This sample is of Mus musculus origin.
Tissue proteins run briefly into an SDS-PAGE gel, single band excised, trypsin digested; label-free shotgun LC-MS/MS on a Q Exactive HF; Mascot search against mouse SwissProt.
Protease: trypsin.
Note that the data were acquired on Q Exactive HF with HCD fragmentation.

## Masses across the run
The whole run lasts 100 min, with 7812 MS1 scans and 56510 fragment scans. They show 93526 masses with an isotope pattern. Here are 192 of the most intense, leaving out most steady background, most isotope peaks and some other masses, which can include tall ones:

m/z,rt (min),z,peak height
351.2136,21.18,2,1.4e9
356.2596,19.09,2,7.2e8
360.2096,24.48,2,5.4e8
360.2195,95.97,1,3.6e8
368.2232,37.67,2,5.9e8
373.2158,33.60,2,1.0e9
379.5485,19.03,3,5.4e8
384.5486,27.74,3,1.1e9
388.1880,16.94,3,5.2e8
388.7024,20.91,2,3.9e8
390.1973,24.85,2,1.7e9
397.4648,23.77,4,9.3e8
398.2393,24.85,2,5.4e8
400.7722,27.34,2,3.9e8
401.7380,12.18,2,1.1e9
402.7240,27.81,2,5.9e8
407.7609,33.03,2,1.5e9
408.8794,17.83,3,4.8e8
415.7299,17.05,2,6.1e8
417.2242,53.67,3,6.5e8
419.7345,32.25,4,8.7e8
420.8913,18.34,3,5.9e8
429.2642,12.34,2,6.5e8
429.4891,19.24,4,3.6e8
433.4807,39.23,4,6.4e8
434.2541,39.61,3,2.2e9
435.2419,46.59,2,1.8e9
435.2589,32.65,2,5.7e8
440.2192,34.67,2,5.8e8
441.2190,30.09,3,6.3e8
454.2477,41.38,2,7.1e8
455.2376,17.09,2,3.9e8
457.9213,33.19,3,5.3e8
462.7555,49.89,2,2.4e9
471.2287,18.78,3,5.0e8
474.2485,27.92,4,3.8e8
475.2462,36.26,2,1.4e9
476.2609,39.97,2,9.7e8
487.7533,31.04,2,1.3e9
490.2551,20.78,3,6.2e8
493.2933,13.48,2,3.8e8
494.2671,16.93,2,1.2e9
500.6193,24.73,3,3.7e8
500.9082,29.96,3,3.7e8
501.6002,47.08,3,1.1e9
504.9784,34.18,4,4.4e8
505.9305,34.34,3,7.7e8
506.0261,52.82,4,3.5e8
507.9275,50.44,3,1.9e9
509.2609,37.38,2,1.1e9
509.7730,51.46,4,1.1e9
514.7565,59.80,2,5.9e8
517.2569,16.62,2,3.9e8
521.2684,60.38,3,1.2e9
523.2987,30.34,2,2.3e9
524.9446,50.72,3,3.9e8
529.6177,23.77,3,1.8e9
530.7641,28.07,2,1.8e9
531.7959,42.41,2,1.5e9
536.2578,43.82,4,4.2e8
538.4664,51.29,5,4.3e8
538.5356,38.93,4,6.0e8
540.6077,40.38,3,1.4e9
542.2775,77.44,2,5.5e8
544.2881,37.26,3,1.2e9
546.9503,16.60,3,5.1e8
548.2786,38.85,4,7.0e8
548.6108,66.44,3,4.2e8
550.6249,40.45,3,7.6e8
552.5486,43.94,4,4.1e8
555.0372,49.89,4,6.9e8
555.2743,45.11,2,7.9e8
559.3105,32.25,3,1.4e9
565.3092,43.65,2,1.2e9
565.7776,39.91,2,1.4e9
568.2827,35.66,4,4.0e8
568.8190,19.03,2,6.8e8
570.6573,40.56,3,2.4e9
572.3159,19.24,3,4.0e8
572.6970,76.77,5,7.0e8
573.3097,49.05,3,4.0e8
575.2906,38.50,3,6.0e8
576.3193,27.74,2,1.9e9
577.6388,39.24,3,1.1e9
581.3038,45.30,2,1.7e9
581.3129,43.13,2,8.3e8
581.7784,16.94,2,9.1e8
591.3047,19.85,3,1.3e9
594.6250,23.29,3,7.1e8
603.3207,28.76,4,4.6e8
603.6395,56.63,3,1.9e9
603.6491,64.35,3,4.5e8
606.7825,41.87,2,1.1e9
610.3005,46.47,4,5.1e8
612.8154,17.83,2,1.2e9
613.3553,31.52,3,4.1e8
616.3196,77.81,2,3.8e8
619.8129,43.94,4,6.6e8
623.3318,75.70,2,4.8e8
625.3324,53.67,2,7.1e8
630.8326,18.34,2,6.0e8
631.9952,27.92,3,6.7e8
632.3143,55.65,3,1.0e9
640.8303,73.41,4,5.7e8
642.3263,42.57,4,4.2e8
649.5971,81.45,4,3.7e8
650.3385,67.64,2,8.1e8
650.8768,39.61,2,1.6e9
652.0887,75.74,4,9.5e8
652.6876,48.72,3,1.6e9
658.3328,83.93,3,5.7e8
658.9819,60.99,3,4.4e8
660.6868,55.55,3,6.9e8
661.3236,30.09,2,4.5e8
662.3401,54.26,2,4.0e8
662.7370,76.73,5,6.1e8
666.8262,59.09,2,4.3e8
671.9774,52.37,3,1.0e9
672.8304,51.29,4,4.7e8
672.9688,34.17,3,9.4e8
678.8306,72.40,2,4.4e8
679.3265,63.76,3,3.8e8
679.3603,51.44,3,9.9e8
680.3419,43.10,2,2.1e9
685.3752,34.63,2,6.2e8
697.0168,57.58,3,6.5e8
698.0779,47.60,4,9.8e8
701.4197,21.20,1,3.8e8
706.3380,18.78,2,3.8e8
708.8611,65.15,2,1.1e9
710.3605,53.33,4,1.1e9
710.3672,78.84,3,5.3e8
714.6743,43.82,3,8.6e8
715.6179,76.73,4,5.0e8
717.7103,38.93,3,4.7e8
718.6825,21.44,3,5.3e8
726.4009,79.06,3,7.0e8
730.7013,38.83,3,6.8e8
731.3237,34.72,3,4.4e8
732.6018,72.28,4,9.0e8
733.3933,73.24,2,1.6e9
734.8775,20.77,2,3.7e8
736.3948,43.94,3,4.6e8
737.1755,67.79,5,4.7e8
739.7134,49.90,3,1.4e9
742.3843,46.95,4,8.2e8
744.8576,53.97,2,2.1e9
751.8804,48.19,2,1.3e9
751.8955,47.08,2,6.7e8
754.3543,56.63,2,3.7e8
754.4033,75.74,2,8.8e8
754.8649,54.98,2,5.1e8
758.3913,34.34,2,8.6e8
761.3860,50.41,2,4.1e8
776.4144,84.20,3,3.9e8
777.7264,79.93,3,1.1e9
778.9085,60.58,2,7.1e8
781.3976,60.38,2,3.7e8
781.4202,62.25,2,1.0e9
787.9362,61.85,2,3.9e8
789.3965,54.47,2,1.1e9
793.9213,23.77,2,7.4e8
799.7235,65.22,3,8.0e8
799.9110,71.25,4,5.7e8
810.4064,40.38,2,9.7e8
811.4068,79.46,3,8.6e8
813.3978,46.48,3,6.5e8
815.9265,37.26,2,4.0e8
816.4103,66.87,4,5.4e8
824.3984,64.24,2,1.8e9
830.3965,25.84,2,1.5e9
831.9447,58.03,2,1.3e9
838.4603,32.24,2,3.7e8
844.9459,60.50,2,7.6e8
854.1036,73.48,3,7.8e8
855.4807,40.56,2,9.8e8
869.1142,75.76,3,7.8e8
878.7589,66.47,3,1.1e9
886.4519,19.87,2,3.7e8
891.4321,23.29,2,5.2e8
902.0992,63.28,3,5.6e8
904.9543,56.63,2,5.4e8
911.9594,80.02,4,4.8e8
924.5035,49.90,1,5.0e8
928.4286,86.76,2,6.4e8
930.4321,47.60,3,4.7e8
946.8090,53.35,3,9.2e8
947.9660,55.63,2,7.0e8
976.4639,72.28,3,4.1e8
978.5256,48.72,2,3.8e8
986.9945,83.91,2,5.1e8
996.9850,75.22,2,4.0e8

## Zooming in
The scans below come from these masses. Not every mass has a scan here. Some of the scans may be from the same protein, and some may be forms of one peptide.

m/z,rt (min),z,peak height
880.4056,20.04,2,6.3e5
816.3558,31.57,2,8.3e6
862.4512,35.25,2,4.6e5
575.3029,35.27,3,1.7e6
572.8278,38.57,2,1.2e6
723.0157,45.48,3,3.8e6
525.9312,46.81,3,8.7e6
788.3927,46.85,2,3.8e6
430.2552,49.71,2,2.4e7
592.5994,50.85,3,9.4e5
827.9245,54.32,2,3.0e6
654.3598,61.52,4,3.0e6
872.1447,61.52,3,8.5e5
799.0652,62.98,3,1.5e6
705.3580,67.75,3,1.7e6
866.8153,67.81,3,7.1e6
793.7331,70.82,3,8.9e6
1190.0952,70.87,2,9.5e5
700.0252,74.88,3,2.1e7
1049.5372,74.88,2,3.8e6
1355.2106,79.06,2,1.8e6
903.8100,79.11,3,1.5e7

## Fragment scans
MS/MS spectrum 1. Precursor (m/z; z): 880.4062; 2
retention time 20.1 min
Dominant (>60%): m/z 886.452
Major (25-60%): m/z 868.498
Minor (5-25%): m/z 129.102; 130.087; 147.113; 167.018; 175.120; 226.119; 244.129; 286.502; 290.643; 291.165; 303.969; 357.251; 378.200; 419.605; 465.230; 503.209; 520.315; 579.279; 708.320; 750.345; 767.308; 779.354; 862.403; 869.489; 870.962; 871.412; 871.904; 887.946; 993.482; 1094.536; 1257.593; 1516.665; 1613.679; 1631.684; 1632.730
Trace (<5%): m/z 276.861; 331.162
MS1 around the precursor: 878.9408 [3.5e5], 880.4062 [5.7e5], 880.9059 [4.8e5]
Fragment assignments:
| m/z | ion |
|---|---|
| 129.102 | y1-H2O |
| 130.087 | y1-NH3 |
| 147.113 | y1 |
| 226.119 | b2-H2O |
| 244.129 | b2 |
| 291.165 | y3 |
| 331.162 | b3 |
| 378.200 | y4 |
| 465.230 | y5 |
| 503.209 | b5 |
| 579.279 | y6 |
| 708.320 | y7 |
| 767.308 | b7 |
| 779.354 | y8 |
| 862.403 | b8-H2O |
| 871.412 | p-H2O(2+) |
| 871.904 | p-NH3(2+) |
| 993.482 | y10 |
| 1094.536 | y11 |
| 1257.593 | y12 |
| 1516.665 | y15 |
| 1613.679 | b16 |
| 1631.684 | y16 |
Candidates, best first:
#1 KDSGDYTITAENSSGSK [99%]
Protein: Titin (Ttn, A2ASS6)

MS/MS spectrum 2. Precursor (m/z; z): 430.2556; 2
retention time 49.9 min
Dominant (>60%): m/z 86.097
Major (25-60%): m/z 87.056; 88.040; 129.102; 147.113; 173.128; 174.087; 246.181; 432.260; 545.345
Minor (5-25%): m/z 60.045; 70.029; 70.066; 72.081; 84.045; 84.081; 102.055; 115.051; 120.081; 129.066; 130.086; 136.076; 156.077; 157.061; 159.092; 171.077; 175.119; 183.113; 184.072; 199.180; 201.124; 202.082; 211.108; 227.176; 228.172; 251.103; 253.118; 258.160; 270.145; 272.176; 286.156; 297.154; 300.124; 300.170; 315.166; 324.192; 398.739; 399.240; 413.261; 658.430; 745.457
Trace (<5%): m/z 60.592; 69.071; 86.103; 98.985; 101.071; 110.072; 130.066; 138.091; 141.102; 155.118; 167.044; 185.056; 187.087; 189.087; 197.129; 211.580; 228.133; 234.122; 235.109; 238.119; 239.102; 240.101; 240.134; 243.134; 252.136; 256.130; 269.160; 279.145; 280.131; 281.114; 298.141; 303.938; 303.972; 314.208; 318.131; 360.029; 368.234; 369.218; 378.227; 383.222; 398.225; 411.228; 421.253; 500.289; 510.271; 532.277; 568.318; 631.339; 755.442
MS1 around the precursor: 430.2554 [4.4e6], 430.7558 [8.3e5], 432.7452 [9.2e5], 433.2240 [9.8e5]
Fragment assignments:
| m/z | ion |
|---|---|
| 60.045 | imm. S |
| 72.081 | imm. V |
| 84.081 | imm. K-NH3 |
| 86.097 | imm. L/I |
| 87.056 | a1 |
| 129.102 | y1-H2O |
| 130.086 | y1-NH3 |
| 147.113 | y1 |
| 159.092 | imm. W |
| 173.128 | int SL-CO |
| 174.087 | a2 |
| 183.113 | int SL-H2O |
| 184.072 | b2-H2O |
| 185.056 | b2-NH3 |
| 199.180 | int LL-CO |
| 201.124 | int SL |
| 202.082 | b2 |
| 227.176 | int LL |
| 228.172 | y2-H2O |
| 246.181 | y2 |
| 258.160 | int WV-CO |
| 272.176 | int LW-CO |
| 286.156 | int WV |
| 297.154 | b3-H2O |
| 298.141 | b3-NH3 |
| 300.170 | int LW |
| 314.208 | int SLL |
| 315.166 | b3 |
| 399.240 | int LWV |
| 411.228 | b4-NH3 |
| 421.253 | p-H2O(2+) |
| 432.260 | y3 |
| 500.289 | int SLLW |
| 545.345 | y4 |
| 658.430 | y5 |
| 745.457 | y6 |
Candidates, best first:
#1 NSLLWVK [50%]
#2 NSILWVK [50%]
Protein: Titin (Ttn, A2ASS6) (or a close relative)

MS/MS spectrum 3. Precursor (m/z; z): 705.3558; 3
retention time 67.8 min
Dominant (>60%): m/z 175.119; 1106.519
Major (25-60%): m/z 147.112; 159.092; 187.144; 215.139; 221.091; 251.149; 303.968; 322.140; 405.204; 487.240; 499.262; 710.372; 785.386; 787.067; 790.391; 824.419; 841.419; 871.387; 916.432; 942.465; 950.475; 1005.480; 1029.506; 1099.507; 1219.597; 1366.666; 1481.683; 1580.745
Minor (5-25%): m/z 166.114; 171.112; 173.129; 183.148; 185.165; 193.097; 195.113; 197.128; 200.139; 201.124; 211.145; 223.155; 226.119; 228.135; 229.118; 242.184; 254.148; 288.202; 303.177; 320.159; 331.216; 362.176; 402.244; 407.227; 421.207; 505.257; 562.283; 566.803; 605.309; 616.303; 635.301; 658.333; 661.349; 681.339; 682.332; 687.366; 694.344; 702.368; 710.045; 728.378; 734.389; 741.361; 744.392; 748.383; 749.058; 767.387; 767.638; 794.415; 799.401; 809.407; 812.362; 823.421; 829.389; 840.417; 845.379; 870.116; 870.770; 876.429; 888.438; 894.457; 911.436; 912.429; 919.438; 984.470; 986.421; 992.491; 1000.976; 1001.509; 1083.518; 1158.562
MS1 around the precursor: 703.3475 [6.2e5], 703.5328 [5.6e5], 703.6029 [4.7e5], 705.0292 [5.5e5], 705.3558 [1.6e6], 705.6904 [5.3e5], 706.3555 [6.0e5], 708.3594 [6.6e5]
Fragment assignments:
| m/z | ion |
|---|---|
| 159.092 | imm. W |
| 175.119 | y1 |
| 187.144 | a2 |
| 197.128 | b2-H2O |
| 215.139 | b2 |
| 254.148 | b3-H2O |
| 303.177 | y2 |
| 320.159 | int GYV |
| 322.140 | int TGY |
| 421.207 | int TGYV |
| 487.240 | y3-H2O |
| 505.257 | y3 |
| 741.361 | y11(2+) |
| 748.383 | b7 |
| 840.417 | y13(2+) |
| 876.429 | y6 |
| 950.475 | y15(2+) |
| 992.491 | y16-NH3(2+) |
| 1000.976 | y16(2+) |
| 1005.480 | y7 |
| 1106.519 | y8 |
| 1219.597 | y9 |
| 1366.666 | y10 |
| 1481.683 | y11 |
| 1580.745 | y12 |
Candidates, best first:
#1 ITGYVVDFLTEENKW(ox)QR [90%]
Protein: Titin (Ttn, A2ASS6)

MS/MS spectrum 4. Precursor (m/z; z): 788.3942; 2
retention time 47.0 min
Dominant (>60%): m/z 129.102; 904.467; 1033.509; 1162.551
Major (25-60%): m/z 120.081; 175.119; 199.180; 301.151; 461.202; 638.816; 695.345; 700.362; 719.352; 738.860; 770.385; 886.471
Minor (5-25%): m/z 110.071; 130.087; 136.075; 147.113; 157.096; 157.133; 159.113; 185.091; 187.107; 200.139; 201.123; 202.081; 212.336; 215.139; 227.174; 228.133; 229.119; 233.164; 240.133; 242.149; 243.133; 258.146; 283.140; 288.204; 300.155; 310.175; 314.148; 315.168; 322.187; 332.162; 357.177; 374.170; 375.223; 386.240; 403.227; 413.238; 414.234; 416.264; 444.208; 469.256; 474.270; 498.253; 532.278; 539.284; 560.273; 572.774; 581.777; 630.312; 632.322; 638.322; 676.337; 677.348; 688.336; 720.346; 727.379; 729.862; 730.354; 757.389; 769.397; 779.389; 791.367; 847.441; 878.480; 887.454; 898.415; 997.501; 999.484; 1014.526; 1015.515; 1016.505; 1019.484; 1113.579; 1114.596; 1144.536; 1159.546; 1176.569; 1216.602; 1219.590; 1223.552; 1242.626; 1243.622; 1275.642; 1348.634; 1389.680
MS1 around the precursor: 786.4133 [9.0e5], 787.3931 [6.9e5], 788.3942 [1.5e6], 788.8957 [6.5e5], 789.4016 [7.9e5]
Fragment assignments:
| m/z | ion |
|---|---|
| 120.081 | imm. F |
| 136.075 | imm. Y |
| 159.113 | a2 |
| 175.119 | y1 |
| 187.107 | b2 |
| 200.139 | int NL-CO |
| 202.081 | int SN |
| 215.139 | int LE-CO |
| 228.133 | int NL |
| 243.133 | int LE |
| 283.140 | b3-H2O |
| 301.151 | b3 |
| 315.168 | int SNL |
| 322.187 | y2 |
| 357.177 | int NLE |
| 386.240 | a4 |
| 414.234 | b4 |
| 444.208 | int SNLE |
| 469.256 | y3 |
| 572.774 | y9-H2O(2+) |
| 581.777 | y9(2+) |
| 632.322 | y4 |
| 638.322 | y10(2+) |
| 695.345 | y11(2+) |
| 719.352 | y5 |
| 738.860 | y12(2+) |
| 779.389 | p-H2O(2+) |
| 847.441 | y6 |
| 904.467 | y7 |
| 1033.509 | y8 |
| 1144.536 | y9-H2O |
| 1162.551 | y9 |
| 1275.642 | y10 |
| 1389.680 | y11 |
Candidates, best first:
#1 VSNLEEGKSYFFR [99%]
Protein: Titin (Ttn, A2ASS6)

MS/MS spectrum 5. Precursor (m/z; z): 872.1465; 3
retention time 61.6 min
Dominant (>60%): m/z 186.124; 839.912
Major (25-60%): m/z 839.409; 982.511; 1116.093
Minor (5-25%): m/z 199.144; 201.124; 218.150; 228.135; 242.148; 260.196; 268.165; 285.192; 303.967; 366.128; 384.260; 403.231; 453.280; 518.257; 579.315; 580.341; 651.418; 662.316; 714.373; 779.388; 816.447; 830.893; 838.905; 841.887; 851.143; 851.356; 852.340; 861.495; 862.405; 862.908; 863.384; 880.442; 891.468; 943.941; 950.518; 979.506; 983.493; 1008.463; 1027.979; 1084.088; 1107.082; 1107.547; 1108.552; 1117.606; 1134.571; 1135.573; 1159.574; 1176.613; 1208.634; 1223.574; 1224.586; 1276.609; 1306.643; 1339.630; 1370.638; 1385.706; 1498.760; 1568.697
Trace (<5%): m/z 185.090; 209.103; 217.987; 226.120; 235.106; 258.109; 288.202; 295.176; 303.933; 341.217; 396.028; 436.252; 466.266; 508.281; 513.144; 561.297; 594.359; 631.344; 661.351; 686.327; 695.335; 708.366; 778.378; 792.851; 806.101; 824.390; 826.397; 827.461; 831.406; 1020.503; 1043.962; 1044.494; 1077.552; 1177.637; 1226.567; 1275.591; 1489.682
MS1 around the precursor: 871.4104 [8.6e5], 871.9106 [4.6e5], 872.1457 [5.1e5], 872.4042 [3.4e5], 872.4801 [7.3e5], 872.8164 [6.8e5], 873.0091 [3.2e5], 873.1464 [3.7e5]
Fragment assignments:
| m/z | ion |
|---|---|
| 199.144 | b2 |
| 260.196 | y2 |
| 268.165 | int PGI |
| 285.192 | int VGK |
| 384.260 | b4 |
| 466.266 | int PGIPT |
| 508.281 | y4 |
| 561.297 | y5-H2O |
| 579.315 | y5 |
| 594.359 | int PTGPIK |
| 651.418 | b7 |
| 708.366 | y6 |
| 779.388 | y7 |
| 806.101 | y23(3+) |
| 816.447 | y8-CH4SO |
| 880.442 | y8 |
| 979.506 | y9 |
| 982.511 | y18(2+) |
| 1084.088 | y21-CH4SO(2+) |
| 1107.082 | y21-H2O(2+) |
| 1108.552 | y10 |
| 1116.093 | y21(2+) |
| 1159.574 | y11-CH4SO |
| 1208.634 | y23(2+) |
| 1223.574 | y11 |
| 1224.586 | y11 M+1 |
| 1306.643 | y12-CH4SO |
| 1370.638 | y12 |
| 1498.760 | y13 |
Candidates, best first:
#1 VVGKPGIPTGPIKFDEVTAEAM(ox)TLK [99%]
Protein: Titin (Ttn, A2ASS6)

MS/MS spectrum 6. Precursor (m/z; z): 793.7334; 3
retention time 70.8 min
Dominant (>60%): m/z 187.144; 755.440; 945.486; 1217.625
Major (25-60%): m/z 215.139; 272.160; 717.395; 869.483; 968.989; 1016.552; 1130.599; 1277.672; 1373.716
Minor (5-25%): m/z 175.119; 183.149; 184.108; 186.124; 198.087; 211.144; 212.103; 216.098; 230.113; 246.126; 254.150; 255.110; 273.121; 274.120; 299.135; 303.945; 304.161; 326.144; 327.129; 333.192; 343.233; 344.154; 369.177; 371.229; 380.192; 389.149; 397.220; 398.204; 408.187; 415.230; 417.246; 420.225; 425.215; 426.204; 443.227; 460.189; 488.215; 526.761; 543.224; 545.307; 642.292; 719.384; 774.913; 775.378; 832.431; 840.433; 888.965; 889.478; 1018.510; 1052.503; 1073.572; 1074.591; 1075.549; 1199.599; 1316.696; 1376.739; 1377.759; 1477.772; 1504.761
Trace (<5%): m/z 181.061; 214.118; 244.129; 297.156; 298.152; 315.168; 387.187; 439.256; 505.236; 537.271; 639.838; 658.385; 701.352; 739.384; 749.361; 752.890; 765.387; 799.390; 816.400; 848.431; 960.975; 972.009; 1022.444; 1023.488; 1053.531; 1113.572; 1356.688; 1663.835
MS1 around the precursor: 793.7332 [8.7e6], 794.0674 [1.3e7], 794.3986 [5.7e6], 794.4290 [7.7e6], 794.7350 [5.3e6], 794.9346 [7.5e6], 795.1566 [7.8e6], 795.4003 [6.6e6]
Fragment assignments:
| m/z | ion |
|---|---|
| 212.103 | b3-H2O |
| 230.113 | b3 |
| 254.150 | int ATV-H2O |
| 255.110 | int GTN-H2O |
| 272.160 | int ATV |
| 273.121 | int GTN |
| 297.156 | int TNV-H2O |
| 315.168 | int TNV |
| 326.144 | b4-H2O |
| 327.129 | b4-NH3 |
| 333.192 | y2 |
| 344.154 | b4 |
| 387.187 | int DATV |
| 389.149 | int C(cam)LD |
| 415.230 | a5 |
| 420.225 | y3 |
| 425.215 | b5-H2O |
| 426.204 | b5-NH3 |
| 443.227 | b5 |
| 460.189 | int C(cam)LDA |
| 488.215 | int VC(cam)LD |
| 717.395 | y6 |
| 739.384 | y13(2+) |
| 774.913 | y14(2+) |
| 832.431 | y15(2+) |
| 848.431 | y7 |
| 888.965 | y16(2+) |
| 945.486 | y8 |
| 968.989 | y17(2+) |
| 1018.510 | y18(2+) |
| 1073.572 | y9 |
| 1075.549 | y19(2+) |
| 1113.572 | y10-NH3 |
| 1130.599 | y10 |
| 1277.672 | y11 |
| 1376.739 | y12 |
| 1477.772 | y13 |
| 1663.835 | y15 |
Candidates, best first:
#1 AGTNVC(cam)LDATVFGKPMPTVSWK [99%]
Protein: Titin (Ttn, A2ASS6)

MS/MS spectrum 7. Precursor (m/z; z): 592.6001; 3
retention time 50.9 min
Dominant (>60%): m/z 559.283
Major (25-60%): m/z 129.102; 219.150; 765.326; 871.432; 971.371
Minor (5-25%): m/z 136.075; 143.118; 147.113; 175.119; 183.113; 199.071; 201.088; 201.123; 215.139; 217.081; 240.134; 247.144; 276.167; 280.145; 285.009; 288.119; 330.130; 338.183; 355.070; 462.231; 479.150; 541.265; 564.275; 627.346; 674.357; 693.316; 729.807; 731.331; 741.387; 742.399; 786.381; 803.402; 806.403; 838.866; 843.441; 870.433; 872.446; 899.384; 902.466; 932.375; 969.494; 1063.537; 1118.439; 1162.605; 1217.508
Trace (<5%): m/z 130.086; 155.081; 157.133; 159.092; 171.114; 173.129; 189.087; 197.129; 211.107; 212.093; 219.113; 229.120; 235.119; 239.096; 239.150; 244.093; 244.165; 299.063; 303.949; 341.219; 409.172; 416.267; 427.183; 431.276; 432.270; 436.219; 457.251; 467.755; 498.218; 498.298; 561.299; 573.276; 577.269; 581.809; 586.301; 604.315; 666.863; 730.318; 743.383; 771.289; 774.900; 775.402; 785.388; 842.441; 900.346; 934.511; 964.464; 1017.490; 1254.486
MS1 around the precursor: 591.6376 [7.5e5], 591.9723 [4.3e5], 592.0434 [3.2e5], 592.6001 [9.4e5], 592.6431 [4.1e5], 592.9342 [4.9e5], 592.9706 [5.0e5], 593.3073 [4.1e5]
Fragment assignments:
| m/z | ion |
|---|---|
| 136.075 | imm. Y |
| 175.119 | y1 |
| 219.150 | a2 |
| 247.144 | b2 |
| 276.167 | y2 |
| 280.145 | y5(2+) |
| 288.119 | int GET |
| 462.231 | y4 |
| 559.283 | y5 |
| 729.807 | y13(2+) |
| 731.331 | y7 |
| 765.326 | y14(2+) |
| 838.866 | y15(2+) |
| 932.375 | b8 |
| 1217.508 | b11 |
Candidates, best first:
#1 VFAENEYGIGDPGETR with a sodium ion in place of a proton (+21.982 Da); the site is not settled [90%]
Protein: Titin (Ttn, A2ASS6)

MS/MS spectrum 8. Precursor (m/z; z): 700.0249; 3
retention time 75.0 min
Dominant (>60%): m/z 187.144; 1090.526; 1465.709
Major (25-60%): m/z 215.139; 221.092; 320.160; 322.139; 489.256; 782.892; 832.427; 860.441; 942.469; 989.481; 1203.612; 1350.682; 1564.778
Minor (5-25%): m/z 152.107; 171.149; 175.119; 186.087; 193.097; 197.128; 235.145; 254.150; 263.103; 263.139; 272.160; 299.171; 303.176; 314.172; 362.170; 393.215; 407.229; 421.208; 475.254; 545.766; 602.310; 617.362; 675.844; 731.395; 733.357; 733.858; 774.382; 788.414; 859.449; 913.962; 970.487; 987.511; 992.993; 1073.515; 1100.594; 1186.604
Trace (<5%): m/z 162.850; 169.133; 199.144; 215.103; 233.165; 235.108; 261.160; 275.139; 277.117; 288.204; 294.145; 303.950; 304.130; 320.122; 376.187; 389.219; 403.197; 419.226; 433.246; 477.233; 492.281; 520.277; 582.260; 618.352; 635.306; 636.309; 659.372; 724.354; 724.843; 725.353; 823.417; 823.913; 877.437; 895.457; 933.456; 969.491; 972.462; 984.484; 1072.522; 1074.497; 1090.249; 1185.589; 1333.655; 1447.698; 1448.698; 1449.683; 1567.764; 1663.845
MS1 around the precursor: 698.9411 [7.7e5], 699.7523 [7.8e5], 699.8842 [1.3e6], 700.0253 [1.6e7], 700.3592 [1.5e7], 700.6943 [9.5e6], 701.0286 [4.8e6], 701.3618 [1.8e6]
Compared with scan 3, the neutral mass is about 15.99 Da lighter. Recurring here: scan 3's b2, y1 and y2. Moved by the same mass: scan 3's y3 to 489.256, y6 to 860.441, y7 to 989.481, y8 to 1090.526, y9 to 1203.612.
Fragment assignments:
| m/z | ion |
|---|---|
| 171.149 | int VV-CO |
| 175.119 | y1 |
| 187.144 | a2 |
| 193.097 | int GY-CO |
| 197.128 | b2-H2O |
| 199.144 | int VV |
| 215.103 | int VD |
| 215.139 | b2 |
| 221.092 | int GY |
| 233.165 | int FL-CO |
| 235.108 | int DF-CO |
| 235.145 | int YV-CO |
| 254.150 | b3-H2O |
| 261.160 | int FL |
| 263.103 | int DF |
| 263.139 | int YV |
| 272.160 | b3 |
| 303.176 | y2 |
| 304.130 | int TGY-H2O |
| 314.172 | int VVD |
| 320.160 | int GYV |
| 322.139 | int TGY |
| 362.170 | int VDF |
| 376.187 | int DFL |
| 421.208 | int TGYV |
| 475.254 | int VDFL |
| 477.233 | int YVVD |
| 489.256 | y3 |
| 545.766 | y8(2+) |
| 602.310 | y9(2+) |
| 675.844 | y10(2+) |
| 724.354 | y11-H2O(2+) |
| 724.843 | y11-NH3(2+) |
| 731.395 | y5 |
| 733.357 | y11(2+) |
| 733.858 | y11(2+) M+1 |
| 774.382 | y12-NH3(2+) |
| 782.892 | y12(2+) |
| 823.417 | y13-H2O(2+) |
| 823.913 | y13-NH3(2+) |
| 832.427 | y13(2+) |
| 860.441 | y6 |
| 895.457 | b8 |
| 913.962 | y14(2+) |
| 933.456 | y15-H2O(2+) |
| 942.469 | y15(2+) |
| 972.462 | y7-NH3 |
| 984.484 | y16-NH3(2+) |
| 989.481 | y7 |
| 992.993 | y16(2+) |
| 1072.522 | y8-H2O |
| 1090.526 | y8 |
| 1203.612 | y9 |
| 1333.655 | y10-NH3 |
| 1350.682 | y10 |
| 1447.698 | y11-H2O |
| 1448.698 | y11-H2O M+1 |
| 1465.709 | y11 |
| 1564.778 | y12 |
| 1663.845 | y13 |
Candidates, best first:
#1 ITGYVVDFLTEENKWQR [99%]
Protein: Titin (Ttn, A2ASS6)
Looks chimeric with: ANLLQAEIEELR [z=2] - b2 186.087, y2 288.204, b3 299.171, y5 659.372, y6 788.414, y7 859.449, y8 987.511, y9 1100.594

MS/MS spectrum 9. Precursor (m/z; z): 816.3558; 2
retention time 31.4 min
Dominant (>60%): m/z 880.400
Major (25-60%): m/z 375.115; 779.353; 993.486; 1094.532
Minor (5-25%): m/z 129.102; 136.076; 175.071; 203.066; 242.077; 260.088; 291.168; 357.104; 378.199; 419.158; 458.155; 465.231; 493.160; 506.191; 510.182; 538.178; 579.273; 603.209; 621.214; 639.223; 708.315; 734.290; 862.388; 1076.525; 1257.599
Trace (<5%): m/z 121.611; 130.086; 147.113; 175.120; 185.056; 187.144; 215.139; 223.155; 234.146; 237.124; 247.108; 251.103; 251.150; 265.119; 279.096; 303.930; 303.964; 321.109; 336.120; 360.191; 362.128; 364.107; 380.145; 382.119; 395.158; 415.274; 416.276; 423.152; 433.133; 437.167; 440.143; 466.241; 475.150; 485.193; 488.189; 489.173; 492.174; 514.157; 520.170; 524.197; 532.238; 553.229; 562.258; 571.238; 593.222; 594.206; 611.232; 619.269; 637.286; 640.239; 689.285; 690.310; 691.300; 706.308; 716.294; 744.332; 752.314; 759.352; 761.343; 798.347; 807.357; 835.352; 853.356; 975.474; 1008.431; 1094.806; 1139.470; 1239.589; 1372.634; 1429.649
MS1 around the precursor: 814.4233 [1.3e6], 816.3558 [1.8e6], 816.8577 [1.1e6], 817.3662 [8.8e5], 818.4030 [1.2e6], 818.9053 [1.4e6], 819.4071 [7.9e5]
Against scan 1, the neutral mass is about 128.10 Da lighter. Shared peaks include that scan's y4, y5, y6, y7, y8, y10, y11 and y12. Moved by the same mass: scan 1's b3 to 203.066 (b2 here), b5 to 375.115 (b4 here).
Fragment assignments:
| m/z | ion |
|---|---|
| 129.102 | y1-H2O |
| 130.086 | y1-NH3 |
| 136.076 | imm. Y |
| 147.113 | y1 |
| 175.071 | a2 |
| 185.056 | b2-H2O |
| 187.144 | int TI-CO |
| 203.066 | b2 |
| 215.139 | int TI |
| 234.146 | y2 |
| 237.124 | int YT-CO |
| 242.077 | b3-H2O |
| 247.108 | int YT-H2O |
| 251.103 | int DY-CO |
| 260.088 | b3 |
| 265.119 | int YT |
| 279.096 | int DY |
| 291.168 | y3 |
| 336.120 | int GDY |
| 357.104 | b4-H2O |
| 360.191 | y4-H2O |
| 375.115 | b4 |
| 378.199 | y4 |
| 380.145 | int DYT |
| 423.152 | int SGDY |
| 437.167 | int GDYT |
| 465.231 | y5 |
| 510.182 | a5 |
| 520.170 | b5-H2O |
| 538.178 | b5 |
| 579.273 | y6 |
| 611.232 | a6 |
| 621.214 | b6-H2O |
| 639.223 | b6 |
| 690.310 | y7-H2O |
| 708.315 | y7 |
| 752.314 | b7 |
| 761.343 | y8-H2O |
| 779.353 | y8 |
| 807.357 | p-H2O(2+) |
| 835.352 | b8-H2O |
| 853.356 | b8 |
| 862.388 | y9-H2O |
| 880.400 | y9 |
| 975.474 | y10-H2O |
| 993.486 | y10 |
| 1076.525 | y11-H2O |
| 1094.532 | y11 |
| 1239.589 | y12-H2O |
| 1257.599 | y12 |
| 1372.634 | y13 |
| 1429.649 | y14 |
Candidates, best first:
#1 DSGDYTITAENSSGSK [99%]
Protein: Titin (Ttn, A2ASS6)

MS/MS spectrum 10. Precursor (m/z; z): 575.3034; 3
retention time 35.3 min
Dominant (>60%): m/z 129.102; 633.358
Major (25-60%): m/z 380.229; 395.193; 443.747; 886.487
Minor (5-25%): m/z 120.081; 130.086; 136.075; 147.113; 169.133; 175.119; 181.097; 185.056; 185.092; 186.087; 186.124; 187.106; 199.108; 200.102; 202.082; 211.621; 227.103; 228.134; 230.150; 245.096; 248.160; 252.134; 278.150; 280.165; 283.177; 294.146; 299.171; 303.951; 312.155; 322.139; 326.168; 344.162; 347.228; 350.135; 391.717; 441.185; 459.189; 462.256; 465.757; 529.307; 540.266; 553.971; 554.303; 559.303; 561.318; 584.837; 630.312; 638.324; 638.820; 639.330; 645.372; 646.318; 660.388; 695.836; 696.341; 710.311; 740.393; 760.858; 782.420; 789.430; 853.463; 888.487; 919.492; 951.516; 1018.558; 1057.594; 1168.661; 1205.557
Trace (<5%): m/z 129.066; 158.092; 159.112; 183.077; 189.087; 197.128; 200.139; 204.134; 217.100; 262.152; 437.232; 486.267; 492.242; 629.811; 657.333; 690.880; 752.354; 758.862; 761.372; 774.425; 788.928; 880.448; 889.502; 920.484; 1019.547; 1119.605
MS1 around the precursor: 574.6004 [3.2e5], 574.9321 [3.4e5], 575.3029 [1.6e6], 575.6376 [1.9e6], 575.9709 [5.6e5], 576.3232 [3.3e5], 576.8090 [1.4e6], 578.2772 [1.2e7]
Fragment assignments:
| m/z | ion |
|---|---|
| 129.102 | y1-H2O |
| 130.086 | y1-NH3 |
| 147.113 | y1 |
| 181.097 | b2-CH4SO |
| 217.100 | a2 |
| 230.150 | y2-H2O |
| 245.096 | b2 |
| 248.160 | y2 |
| 252.134 | int PPG |
| 280.165 | b3-CH4SO |
| 283.177 | int PGK |
| 312.155 | int PVD |
| 326.168 | int PEV |
| 344.162 | b3 |
| 347.228 | y3 |
| 380.229 | int PPGK |
| 395.193 | b4-CH4SO |
| 441.185 | b4-H2O |
| 443.747 | y8(2+) |
| 459.189 | b4 |
| 462.256 | y4 |
| 492.242 | b5-CH4SO |
| 540.266 | int PEVVD |
| 553.971 | p-CH4SO(3+) |
| 554.303 | p-CH4SO(3+) M+1 |
| 561.318 | y5 |
| 584.837 | y11(2+) |
| 633.358 | y12(2+) |
| 639.330 | int PEVVDV |
| 646.318 | b7-CH4SO |
| 660.388 | y6 |
| 690.880 | y13(2+) |
| 710.311 | b7 |
| 740.393 | y14(2+) |
| 788.928 | y15(2+) |
| 789.430 | y7 |
| 886.487 | y8 |
| 1168.661 | y11 |
Candidates, best first:
#1 M(ox)PVDPPGKPEVVDVTK [99%]
Protein: Titin (Ttn, A2ASS6)

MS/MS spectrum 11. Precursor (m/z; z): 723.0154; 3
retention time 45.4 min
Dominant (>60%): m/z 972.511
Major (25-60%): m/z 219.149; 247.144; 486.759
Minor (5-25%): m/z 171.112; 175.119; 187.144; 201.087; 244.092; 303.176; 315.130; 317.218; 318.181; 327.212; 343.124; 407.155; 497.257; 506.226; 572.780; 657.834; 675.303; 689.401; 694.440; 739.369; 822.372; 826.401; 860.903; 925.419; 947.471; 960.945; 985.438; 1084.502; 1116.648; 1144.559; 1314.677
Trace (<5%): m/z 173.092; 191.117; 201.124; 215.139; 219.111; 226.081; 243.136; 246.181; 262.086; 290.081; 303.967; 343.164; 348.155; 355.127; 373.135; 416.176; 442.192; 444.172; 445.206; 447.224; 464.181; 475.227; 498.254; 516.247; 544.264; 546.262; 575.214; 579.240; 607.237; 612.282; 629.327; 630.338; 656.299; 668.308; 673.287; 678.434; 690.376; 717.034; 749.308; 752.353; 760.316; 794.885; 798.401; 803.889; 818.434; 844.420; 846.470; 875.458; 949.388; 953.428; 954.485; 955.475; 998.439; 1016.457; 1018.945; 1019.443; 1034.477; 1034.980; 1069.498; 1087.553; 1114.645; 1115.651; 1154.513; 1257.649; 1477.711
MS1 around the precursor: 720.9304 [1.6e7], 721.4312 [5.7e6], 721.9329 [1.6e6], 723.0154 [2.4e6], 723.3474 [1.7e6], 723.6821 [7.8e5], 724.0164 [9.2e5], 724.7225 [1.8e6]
Relative to scan 7, the neutral mass is about 391.25 Da heavier. Shared peaks include that scan's b2. Shifted by that mass, divided by the ion's charge: that scan's y13(2+) to 925.419 (y17(2+) here), y14(2+) to 960.945 (y18(2+) here), y15(2+) to 1034.477 (y19(2+) here).
Fragment assignments:
| m/z | ion |
|---|---|
| 171.112 | int GI |
| 173.092 | int AE-CO |
| 191.117 | int FA-CO |
| 201.087 | int AE |
| 219.111 | int FA |
| 219.149 | a2 |
| 226.081 | int EN-H2O |
| 244.092 | int EN |
| 246.181 | y2 |
| 247.144 | b2 |
| 315.130 | int AEN |
| 317.218 | y3 |
| 318.181 | b3 |
| 348.155 | int FAE |
| 355.127 | int ENE-H2O |
| 373.135 | int ENE |
| 407.155 | int NEY |
| 444.172 | int AENE |
| 447.224 | b4 |
| 486.759 | y9(2+) |
| 544.264 | y10(2+) |
| 572.780 | y11(2+) |
| 629.327 | y12(2+) |
| 656.299 | int PGETRD |
| 657.834 | y13(2+) |
| 673.287 | b6-NH3 |
| 689.401 | y6 |
| 739.369 | y14(2+) |
| 794.885 | y15-H2O(2+) |
| 803.889 | y15(2+) |
| 818.434 | y7 |
| 860.903 | y16(2+) |
| 875.458 | y8 |
| 925.419 | y17(2+) |
| 954.485 | y9-H2O |
| 955.475 | y9-NH3 |
| 960.945 | y18(2+) |
| 972.511 | y9 |
| 1034.477 | y19(2+) |
| 1034.980 | y19(2+) M+1 |
| 1087.553 | y10 |
| 1144.559 | y11 |
| 1257.649 | y12 |
| 1314.677 | y13 |
| 1477.711 | y14 |
Candidates, best first:
#1 VFAENEYGIGDPGETRDAVK [99%]
Protein: Titin (Ttn, A2ASS6)
Looks chimeric with: DSGTVYFEAGDQR [z=2] - y1 175.119, y2 303.176, y4 475.227, y5 546.262, y6 675.303, y7 822.372, y8 985.438, y9 1084.502

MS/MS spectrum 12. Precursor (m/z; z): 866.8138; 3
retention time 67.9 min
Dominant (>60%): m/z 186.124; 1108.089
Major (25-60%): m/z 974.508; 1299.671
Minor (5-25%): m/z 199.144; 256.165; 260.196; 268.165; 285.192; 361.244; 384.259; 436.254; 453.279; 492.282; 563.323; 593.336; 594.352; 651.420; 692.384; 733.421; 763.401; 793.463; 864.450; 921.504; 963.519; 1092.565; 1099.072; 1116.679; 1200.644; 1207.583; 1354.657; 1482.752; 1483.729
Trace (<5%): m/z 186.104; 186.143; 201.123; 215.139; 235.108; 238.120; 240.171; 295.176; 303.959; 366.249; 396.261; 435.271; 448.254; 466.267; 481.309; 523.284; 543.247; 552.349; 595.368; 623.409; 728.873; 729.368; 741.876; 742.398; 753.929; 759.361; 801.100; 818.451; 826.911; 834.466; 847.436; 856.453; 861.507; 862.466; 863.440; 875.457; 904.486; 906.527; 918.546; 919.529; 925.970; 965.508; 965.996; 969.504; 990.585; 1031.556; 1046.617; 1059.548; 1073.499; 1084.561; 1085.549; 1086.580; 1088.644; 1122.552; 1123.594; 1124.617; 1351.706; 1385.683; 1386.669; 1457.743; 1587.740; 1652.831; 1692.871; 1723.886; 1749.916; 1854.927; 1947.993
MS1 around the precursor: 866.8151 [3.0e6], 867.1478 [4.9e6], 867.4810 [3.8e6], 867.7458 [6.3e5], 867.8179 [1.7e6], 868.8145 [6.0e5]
Relative to scan 5, the neutral mass is about 16.00 Da lighter. Shared peaks include that scan's b2, b4, b7 and y2. Shifted by that mass: that scan's y4 to 492.282, y5 to 563.323, y7 to 763.401, y8 to 864.450, y9 to 963.519.
Fragment assignments:
| m/z | ion |
|---|---|
| 186.124 | int GK |
| 199.144 | b2 |
| 201.123 | int VT |
| 215.139 | int TL |
| 256.165 | b3 |
| 260.196 | y2 |
| 268.165 | int PGI |
| 285.192 | int VGK |
| 361.244 | y3 |
| 366.249 | b4-H2O |
| 384.259 | b4 |
| 396.261 | int KPGI |
| 466.267 | int PGIPT |
| 481.309 | b5 |
| 492.282 | y4 |
| 523.284 | int PGIPTG |
| 563.323 | y5 |
| 651.420 | b7 |
| 741.876 | y13(2+) |
| 753.929 | b15(2+) |
| 763.401 | y7 |
| 818.451 | b16(2+) |
| 847.436 | y8-NH3 |
| 864.450 | y8 |
| 875.457 | y16(2+) |
| 906.527 | b10 |
| 925.970 | y17(2+) |
| 963.519 | y9 |
| 965.508 | y18-H2O(2+) |
| 965.996 | y18-NH3(2+) |
| 974.508 | y18(2+) |
| 1059.548 | y20(2+) |
| 1092.565 | y10 |
| 1099.072 | y21-H2O(2+) |
| 1108.089 | y21(2+) |
| 1116.679 | b12 |
| 1200.644 | y23(2+) |
| 1207.583 | y11 |
| 1354.657 | y12 |
| 1482.752 | y13 |
| 1692.871 | y15 |
| 1749.916 | y16 |
| 1947.993 | y18 |
Candidates, best first:
#1 VVGKPGIPTGPIKFDEVTAEAMTLK [99%]
Protein: Titin (Ttn, A2ASS6)

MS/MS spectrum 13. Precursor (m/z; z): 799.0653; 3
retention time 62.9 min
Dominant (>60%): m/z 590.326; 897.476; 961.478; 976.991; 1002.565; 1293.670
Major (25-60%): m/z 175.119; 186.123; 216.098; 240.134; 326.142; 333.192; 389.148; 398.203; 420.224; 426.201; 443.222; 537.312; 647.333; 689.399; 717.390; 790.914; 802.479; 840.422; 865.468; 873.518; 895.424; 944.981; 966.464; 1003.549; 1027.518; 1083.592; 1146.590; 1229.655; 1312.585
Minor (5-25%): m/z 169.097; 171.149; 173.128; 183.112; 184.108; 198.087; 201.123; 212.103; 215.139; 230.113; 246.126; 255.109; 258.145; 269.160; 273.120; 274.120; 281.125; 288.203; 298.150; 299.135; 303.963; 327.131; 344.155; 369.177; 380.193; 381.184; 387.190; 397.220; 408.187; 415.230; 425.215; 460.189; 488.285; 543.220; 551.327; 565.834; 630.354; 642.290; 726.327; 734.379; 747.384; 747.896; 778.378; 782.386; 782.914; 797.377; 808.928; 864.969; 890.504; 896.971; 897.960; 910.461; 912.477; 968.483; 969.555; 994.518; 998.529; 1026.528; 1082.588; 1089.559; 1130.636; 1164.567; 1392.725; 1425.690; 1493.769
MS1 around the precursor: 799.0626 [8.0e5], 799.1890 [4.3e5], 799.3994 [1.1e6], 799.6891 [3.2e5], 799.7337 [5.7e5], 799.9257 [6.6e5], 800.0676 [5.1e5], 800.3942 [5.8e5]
Against scan 6, the neutral mass is about 16.00 Da heavier. Recurring here: that scan's b3, b4, b5, y2, y3 and y6. Shifted by that mass: that scan's y8 to 961.478, y9 to 1089.559, y10 to 1146.590, y11 to 1293.670, y12 to 1392.725.
Fragment assignments:
| m/z | ion |
|---|---|
| 212.103 | b3-H2O |
| 230.113 | b3 |
| 255.109 | int GTN-H2O |
| 273.120 | int GTN |
| 326.142 | b4-H2O |
| 327.131 | b4-NH3 |
| 333.192 | y2 |
| 344.155 | b4 |
| 389.148 | int C(cam)LD |
| 415.230 | a5 |
| 420.224 | y3 |
| 425.215 | b5-H2O |
| 426.201 | b5-NH3 |
| 443.222 | b5 |
| 647.333 | y11(2+) |
| 717.390 | y6 |
| 747.384 | y13(2+) |
| 782.914 | y14(2+) |
| 840.422 | y15(2+) |
| 864.969 | y16-CH4SO(2+) |
| 865.468 | y16-CH4SO(2+) M+1 |
| 896.971 | y16(2+) |
| 897.476 | y8-CH4SO |
| 944.981 | y17-CH4SO(2+) |
| 961.478 | y8 |
| 968.483 | y17-NH3(2+) |
| 976.991 | y17(2+) |
| 994.518 | y18-CH4SO(2+) |
| 1026.528 | y18(2+) |
| 1082.588 | y10-CH4SO |
| 1083.592 | y10-CH4SO M+1 |
| 1089.559 | y9 |
| 1146.590 | y10 |
| 1229.655 | y11-CH4SO |
| 1293.670 | y11 |
| 1392.725 | y12 |
| 1493.769 | y13 |
Candidates, best first:
#1 AGTNVC(cam)LDATVFGKPM(ox)PTVSWK [99%]
Protein: Titin (Ttn, A2ASS6)

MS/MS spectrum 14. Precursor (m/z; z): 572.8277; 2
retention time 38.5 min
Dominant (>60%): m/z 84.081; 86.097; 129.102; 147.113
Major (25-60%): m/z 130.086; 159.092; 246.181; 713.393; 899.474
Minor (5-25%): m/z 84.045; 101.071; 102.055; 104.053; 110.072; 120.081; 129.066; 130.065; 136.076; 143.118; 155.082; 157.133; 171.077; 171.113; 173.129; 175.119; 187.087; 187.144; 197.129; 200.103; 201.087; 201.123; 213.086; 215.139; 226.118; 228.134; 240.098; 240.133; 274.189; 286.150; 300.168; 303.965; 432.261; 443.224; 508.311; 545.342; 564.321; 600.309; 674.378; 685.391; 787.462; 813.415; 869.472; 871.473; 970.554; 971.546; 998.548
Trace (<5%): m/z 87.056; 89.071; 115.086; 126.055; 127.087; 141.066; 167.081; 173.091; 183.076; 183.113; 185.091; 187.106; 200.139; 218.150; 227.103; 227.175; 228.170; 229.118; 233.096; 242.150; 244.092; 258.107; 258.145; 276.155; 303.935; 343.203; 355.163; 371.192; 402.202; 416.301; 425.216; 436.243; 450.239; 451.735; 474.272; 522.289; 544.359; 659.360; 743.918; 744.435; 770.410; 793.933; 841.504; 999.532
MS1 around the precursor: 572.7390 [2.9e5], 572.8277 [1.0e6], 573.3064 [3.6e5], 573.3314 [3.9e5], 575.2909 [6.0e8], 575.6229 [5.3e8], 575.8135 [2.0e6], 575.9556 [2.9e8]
Fragment assignments:
| m/z | ion |
|---|---|
| 84.045 | imm. E-H2O |
| 84.081 | imm. K-NH3 |
| 86.097 | imm. L/I |
| 87.056 | imm. N |
| 102.055 | a1 |
| 129.102 | y1-H2O |
| 130.086 | y1-NH3 |
| 147.113 | y1 |
| 159.092 | imm. W |
| 228.170 | y2-H2O |
| 246.181 | y2 |
| 286.150 | b2 |
| 432.261 | y3 |
| 450.239 | b7(2+) |
| 508.311 | y8(2+) |
| 545.342 | y4 |
| 564.321 | p-NH3(2+) |
| 600.309 | b5 |
| 713.393 | b6 |
| 871.473 | a7 |
| 899.474 | b7 |
| 998.548 | b8 |
Candidates, best first:
#1 ERNSLLWVK [50%]
#2 ERNSILWVK [50%]
Protein: Titin (Ttn, A2ASS6)

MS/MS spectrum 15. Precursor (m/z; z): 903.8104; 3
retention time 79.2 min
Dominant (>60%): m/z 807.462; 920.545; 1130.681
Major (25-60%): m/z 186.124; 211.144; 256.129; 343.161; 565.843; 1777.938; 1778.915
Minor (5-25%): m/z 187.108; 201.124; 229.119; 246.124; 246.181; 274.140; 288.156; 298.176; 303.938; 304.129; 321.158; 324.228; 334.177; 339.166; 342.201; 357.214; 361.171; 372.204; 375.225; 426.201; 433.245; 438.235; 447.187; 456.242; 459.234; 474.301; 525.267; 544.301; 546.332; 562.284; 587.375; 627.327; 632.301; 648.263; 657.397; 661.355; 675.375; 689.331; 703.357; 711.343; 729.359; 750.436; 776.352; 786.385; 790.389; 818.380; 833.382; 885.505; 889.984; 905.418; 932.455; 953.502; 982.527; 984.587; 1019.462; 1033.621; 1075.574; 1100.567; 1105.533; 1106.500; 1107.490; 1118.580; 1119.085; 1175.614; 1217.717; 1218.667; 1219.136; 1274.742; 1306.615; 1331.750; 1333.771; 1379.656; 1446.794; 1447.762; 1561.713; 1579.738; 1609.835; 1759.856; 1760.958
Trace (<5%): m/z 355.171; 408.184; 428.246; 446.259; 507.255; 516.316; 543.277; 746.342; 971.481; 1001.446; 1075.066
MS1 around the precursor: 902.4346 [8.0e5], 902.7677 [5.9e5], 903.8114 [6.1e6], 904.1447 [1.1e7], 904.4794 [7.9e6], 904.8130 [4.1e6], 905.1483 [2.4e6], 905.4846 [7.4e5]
Fragment assignments:
| m/z | ion |
|---|---|
| 186.124 | int GK |
| 187.108 | int SV |
| 201.124 | int SL |
| 211.144 | int PI |
| 229.119 | int VE |
| 246.181 | y2 |
| 256.129 | b3-H2O |
| 274.140 | b3 |
| 288.156 | int SLS |
| 298.176 | int SPI |
| 324.228 | int PII |
| 334.177 | int IGY |
| 342.201 | int LVE |
| 343.161 | b4-H2O |
| 357.214 | y3-H2O |
| 361.171 | b4 |
| 372.204 | int WGK |
| 375.225 | y3 |
| 433.245 | int GYLV |
| 447.187 | int PAYD |
| 456.242 | b5-H2O |
| 459.234 | int SWGK |
| 474.301 | y4 |
| 543.277 | b6-H2O |
| 565.843 | y10(2+) |
| 587.375 | y5 |
| 657.397 | int PIIGYL |
| 729.359 | b7-H2O |
| 750.436 | y6 |
| 786.385 | b8-H2O |
| 807.462 | y7 |
| 920.545 | y8 |
| 953.502 | y18(2+) |
| 971.481 | b20-H2O(2+) |
| 1033.621 | y9 |
| 1075.066 | y20(2+) |
| 1075.574 | y20(2+) M+1 |
| 1100.567 | b11 |
| 1118.580 | b22(2+) |
| 1119.085 | b22(2+) M+1 |
| 1130.681 | y10 |
| 1217.717 | y11 |
| 1218.667 | y23(2+) |
| 1274.742 | y12 |
| 1331.750 | y13 |
| 1446.794 | y14 |
| 1561.713 | b16-H2O |
| 1579.738 | b16 |
| 1609.835 | y15 |
| 1777.938 | y17 |
Candidates, best first:
#1 SSVSLSWGKPAYDGGSPIIGYLVEVK [99%]
Protein: Titin (Ttn, A2ASS6)

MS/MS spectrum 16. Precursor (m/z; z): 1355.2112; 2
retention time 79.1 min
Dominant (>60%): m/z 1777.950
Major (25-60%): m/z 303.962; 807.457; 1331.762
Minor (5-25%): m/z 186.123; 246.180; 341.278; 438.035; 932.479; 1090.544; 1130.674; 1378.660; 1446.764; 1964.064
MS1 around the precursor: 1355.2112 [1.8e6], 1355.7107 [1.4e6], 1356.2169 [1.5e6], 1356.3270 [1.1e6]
Same neutral mass as scan 15, at another charge and at about the same time. Shared peaks include that scan's y2, y7, y10, y13, y14 and y17.
Fragment assignments:
| m/z | ion |
|---|---|
| 186.123 | int GK |
| 246.180 | y2 |
| 807.457 | y7 |
| 932.479 | b9 |
| 1130.674 | y10 |
| 1331.762 | y13 |
| 1378.660 | b13 |
| 1446.764 | y14 |
| 1777.950 | y17 |
Candidates, best first:
#1 SSVSLSWGKPAYDGGSPIIGYLVEVK [60%]
Protein: Titin (Ttn, A2ASS6), if the peptide is right

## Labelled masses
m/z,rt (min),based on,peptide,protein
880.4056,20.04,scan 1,KDSGDYTITAENSSGSK,Ttn
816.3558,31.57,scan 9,DSGDYTITAENSSGSK,Ttn
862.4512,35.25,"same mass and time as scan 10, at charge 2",M(ox)PVDPPGKPEVVDVTK,Ttn
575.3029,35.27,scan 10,M(ox)PVDPPGKPEVVDVTK,Ttn
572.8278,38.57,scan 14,ERNSLLWVK (I or L uncertain),Ttn
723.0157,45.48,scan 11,VFAENEYGIGDPGETRDAVK,Ttn
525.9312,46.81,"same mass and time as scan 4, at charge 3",VSNLEEGKSYFFR,Ttn
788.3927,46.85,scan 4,VSNLEEGKSYFFR,Ttn
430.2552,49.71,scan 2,NSLLWVK (I or L uncertain),Ttn (or a close relative)
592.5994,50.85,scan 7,VFAENEYGIGDPGETR + a sodium ion in place of a proton (+21.982 Da) (site open),Ttn
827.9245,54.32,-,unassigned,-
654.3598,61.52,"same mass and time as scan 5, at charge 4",VVGKPGIPTGPIKFDEVTAEAM(ox)TLK,Ttn
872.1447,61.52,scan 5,VVGKPGIPTGPIKFDEVTAEAM(ox)TLK,Ttn
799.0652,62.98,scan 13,AGTNVC(cam)LDATVFGKPM(ox)PTVSWK,Ttn
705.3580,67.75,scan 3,ITGYVVDFLTEENKW(ox)QR,Ttn
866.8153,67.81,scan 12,VVGKPGIPTGPIKFDEVTAEAMTLK,Ttn
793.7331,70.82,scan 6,AGTNVC(cam)LDATVFGKPMPTVSWK,Ttn
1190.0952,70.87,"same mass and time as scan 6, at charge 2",AGTNVC(cam)LDATVFGKPMPTVSWK,Ttn
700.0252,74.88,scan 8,ITGYVVDFLTEENKWQR,Ttn
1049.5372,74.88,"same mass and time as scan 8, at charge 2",ITGYVVDFLTEENKWQR,Ttn
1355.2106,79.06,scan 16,SSVSLSWGKPAYDGGSPIIGYLVEVK (uncertain),"Ttn, if the peptide is right"
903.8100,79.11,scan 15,SSVSLSWGKPAYDGGSPIIGYLVEVK,Ttn

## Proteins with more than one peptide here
- Scans 1, 2, 3, 4, 5, 6, 7, 8, 9, 10, 11, 12, 13, 14 and 15: 12 peptides of Titin (Ttn, A2ASS6). These scans cover residues 20921-20929, 20977-20992, 21098-21119, 21150-21166, 21392-21417, 21636-21668, 21704-21720 and 21861-21885 of its 35213 residues. 1 of the peptides could also come from a close relative. Scan 16 may belong here too.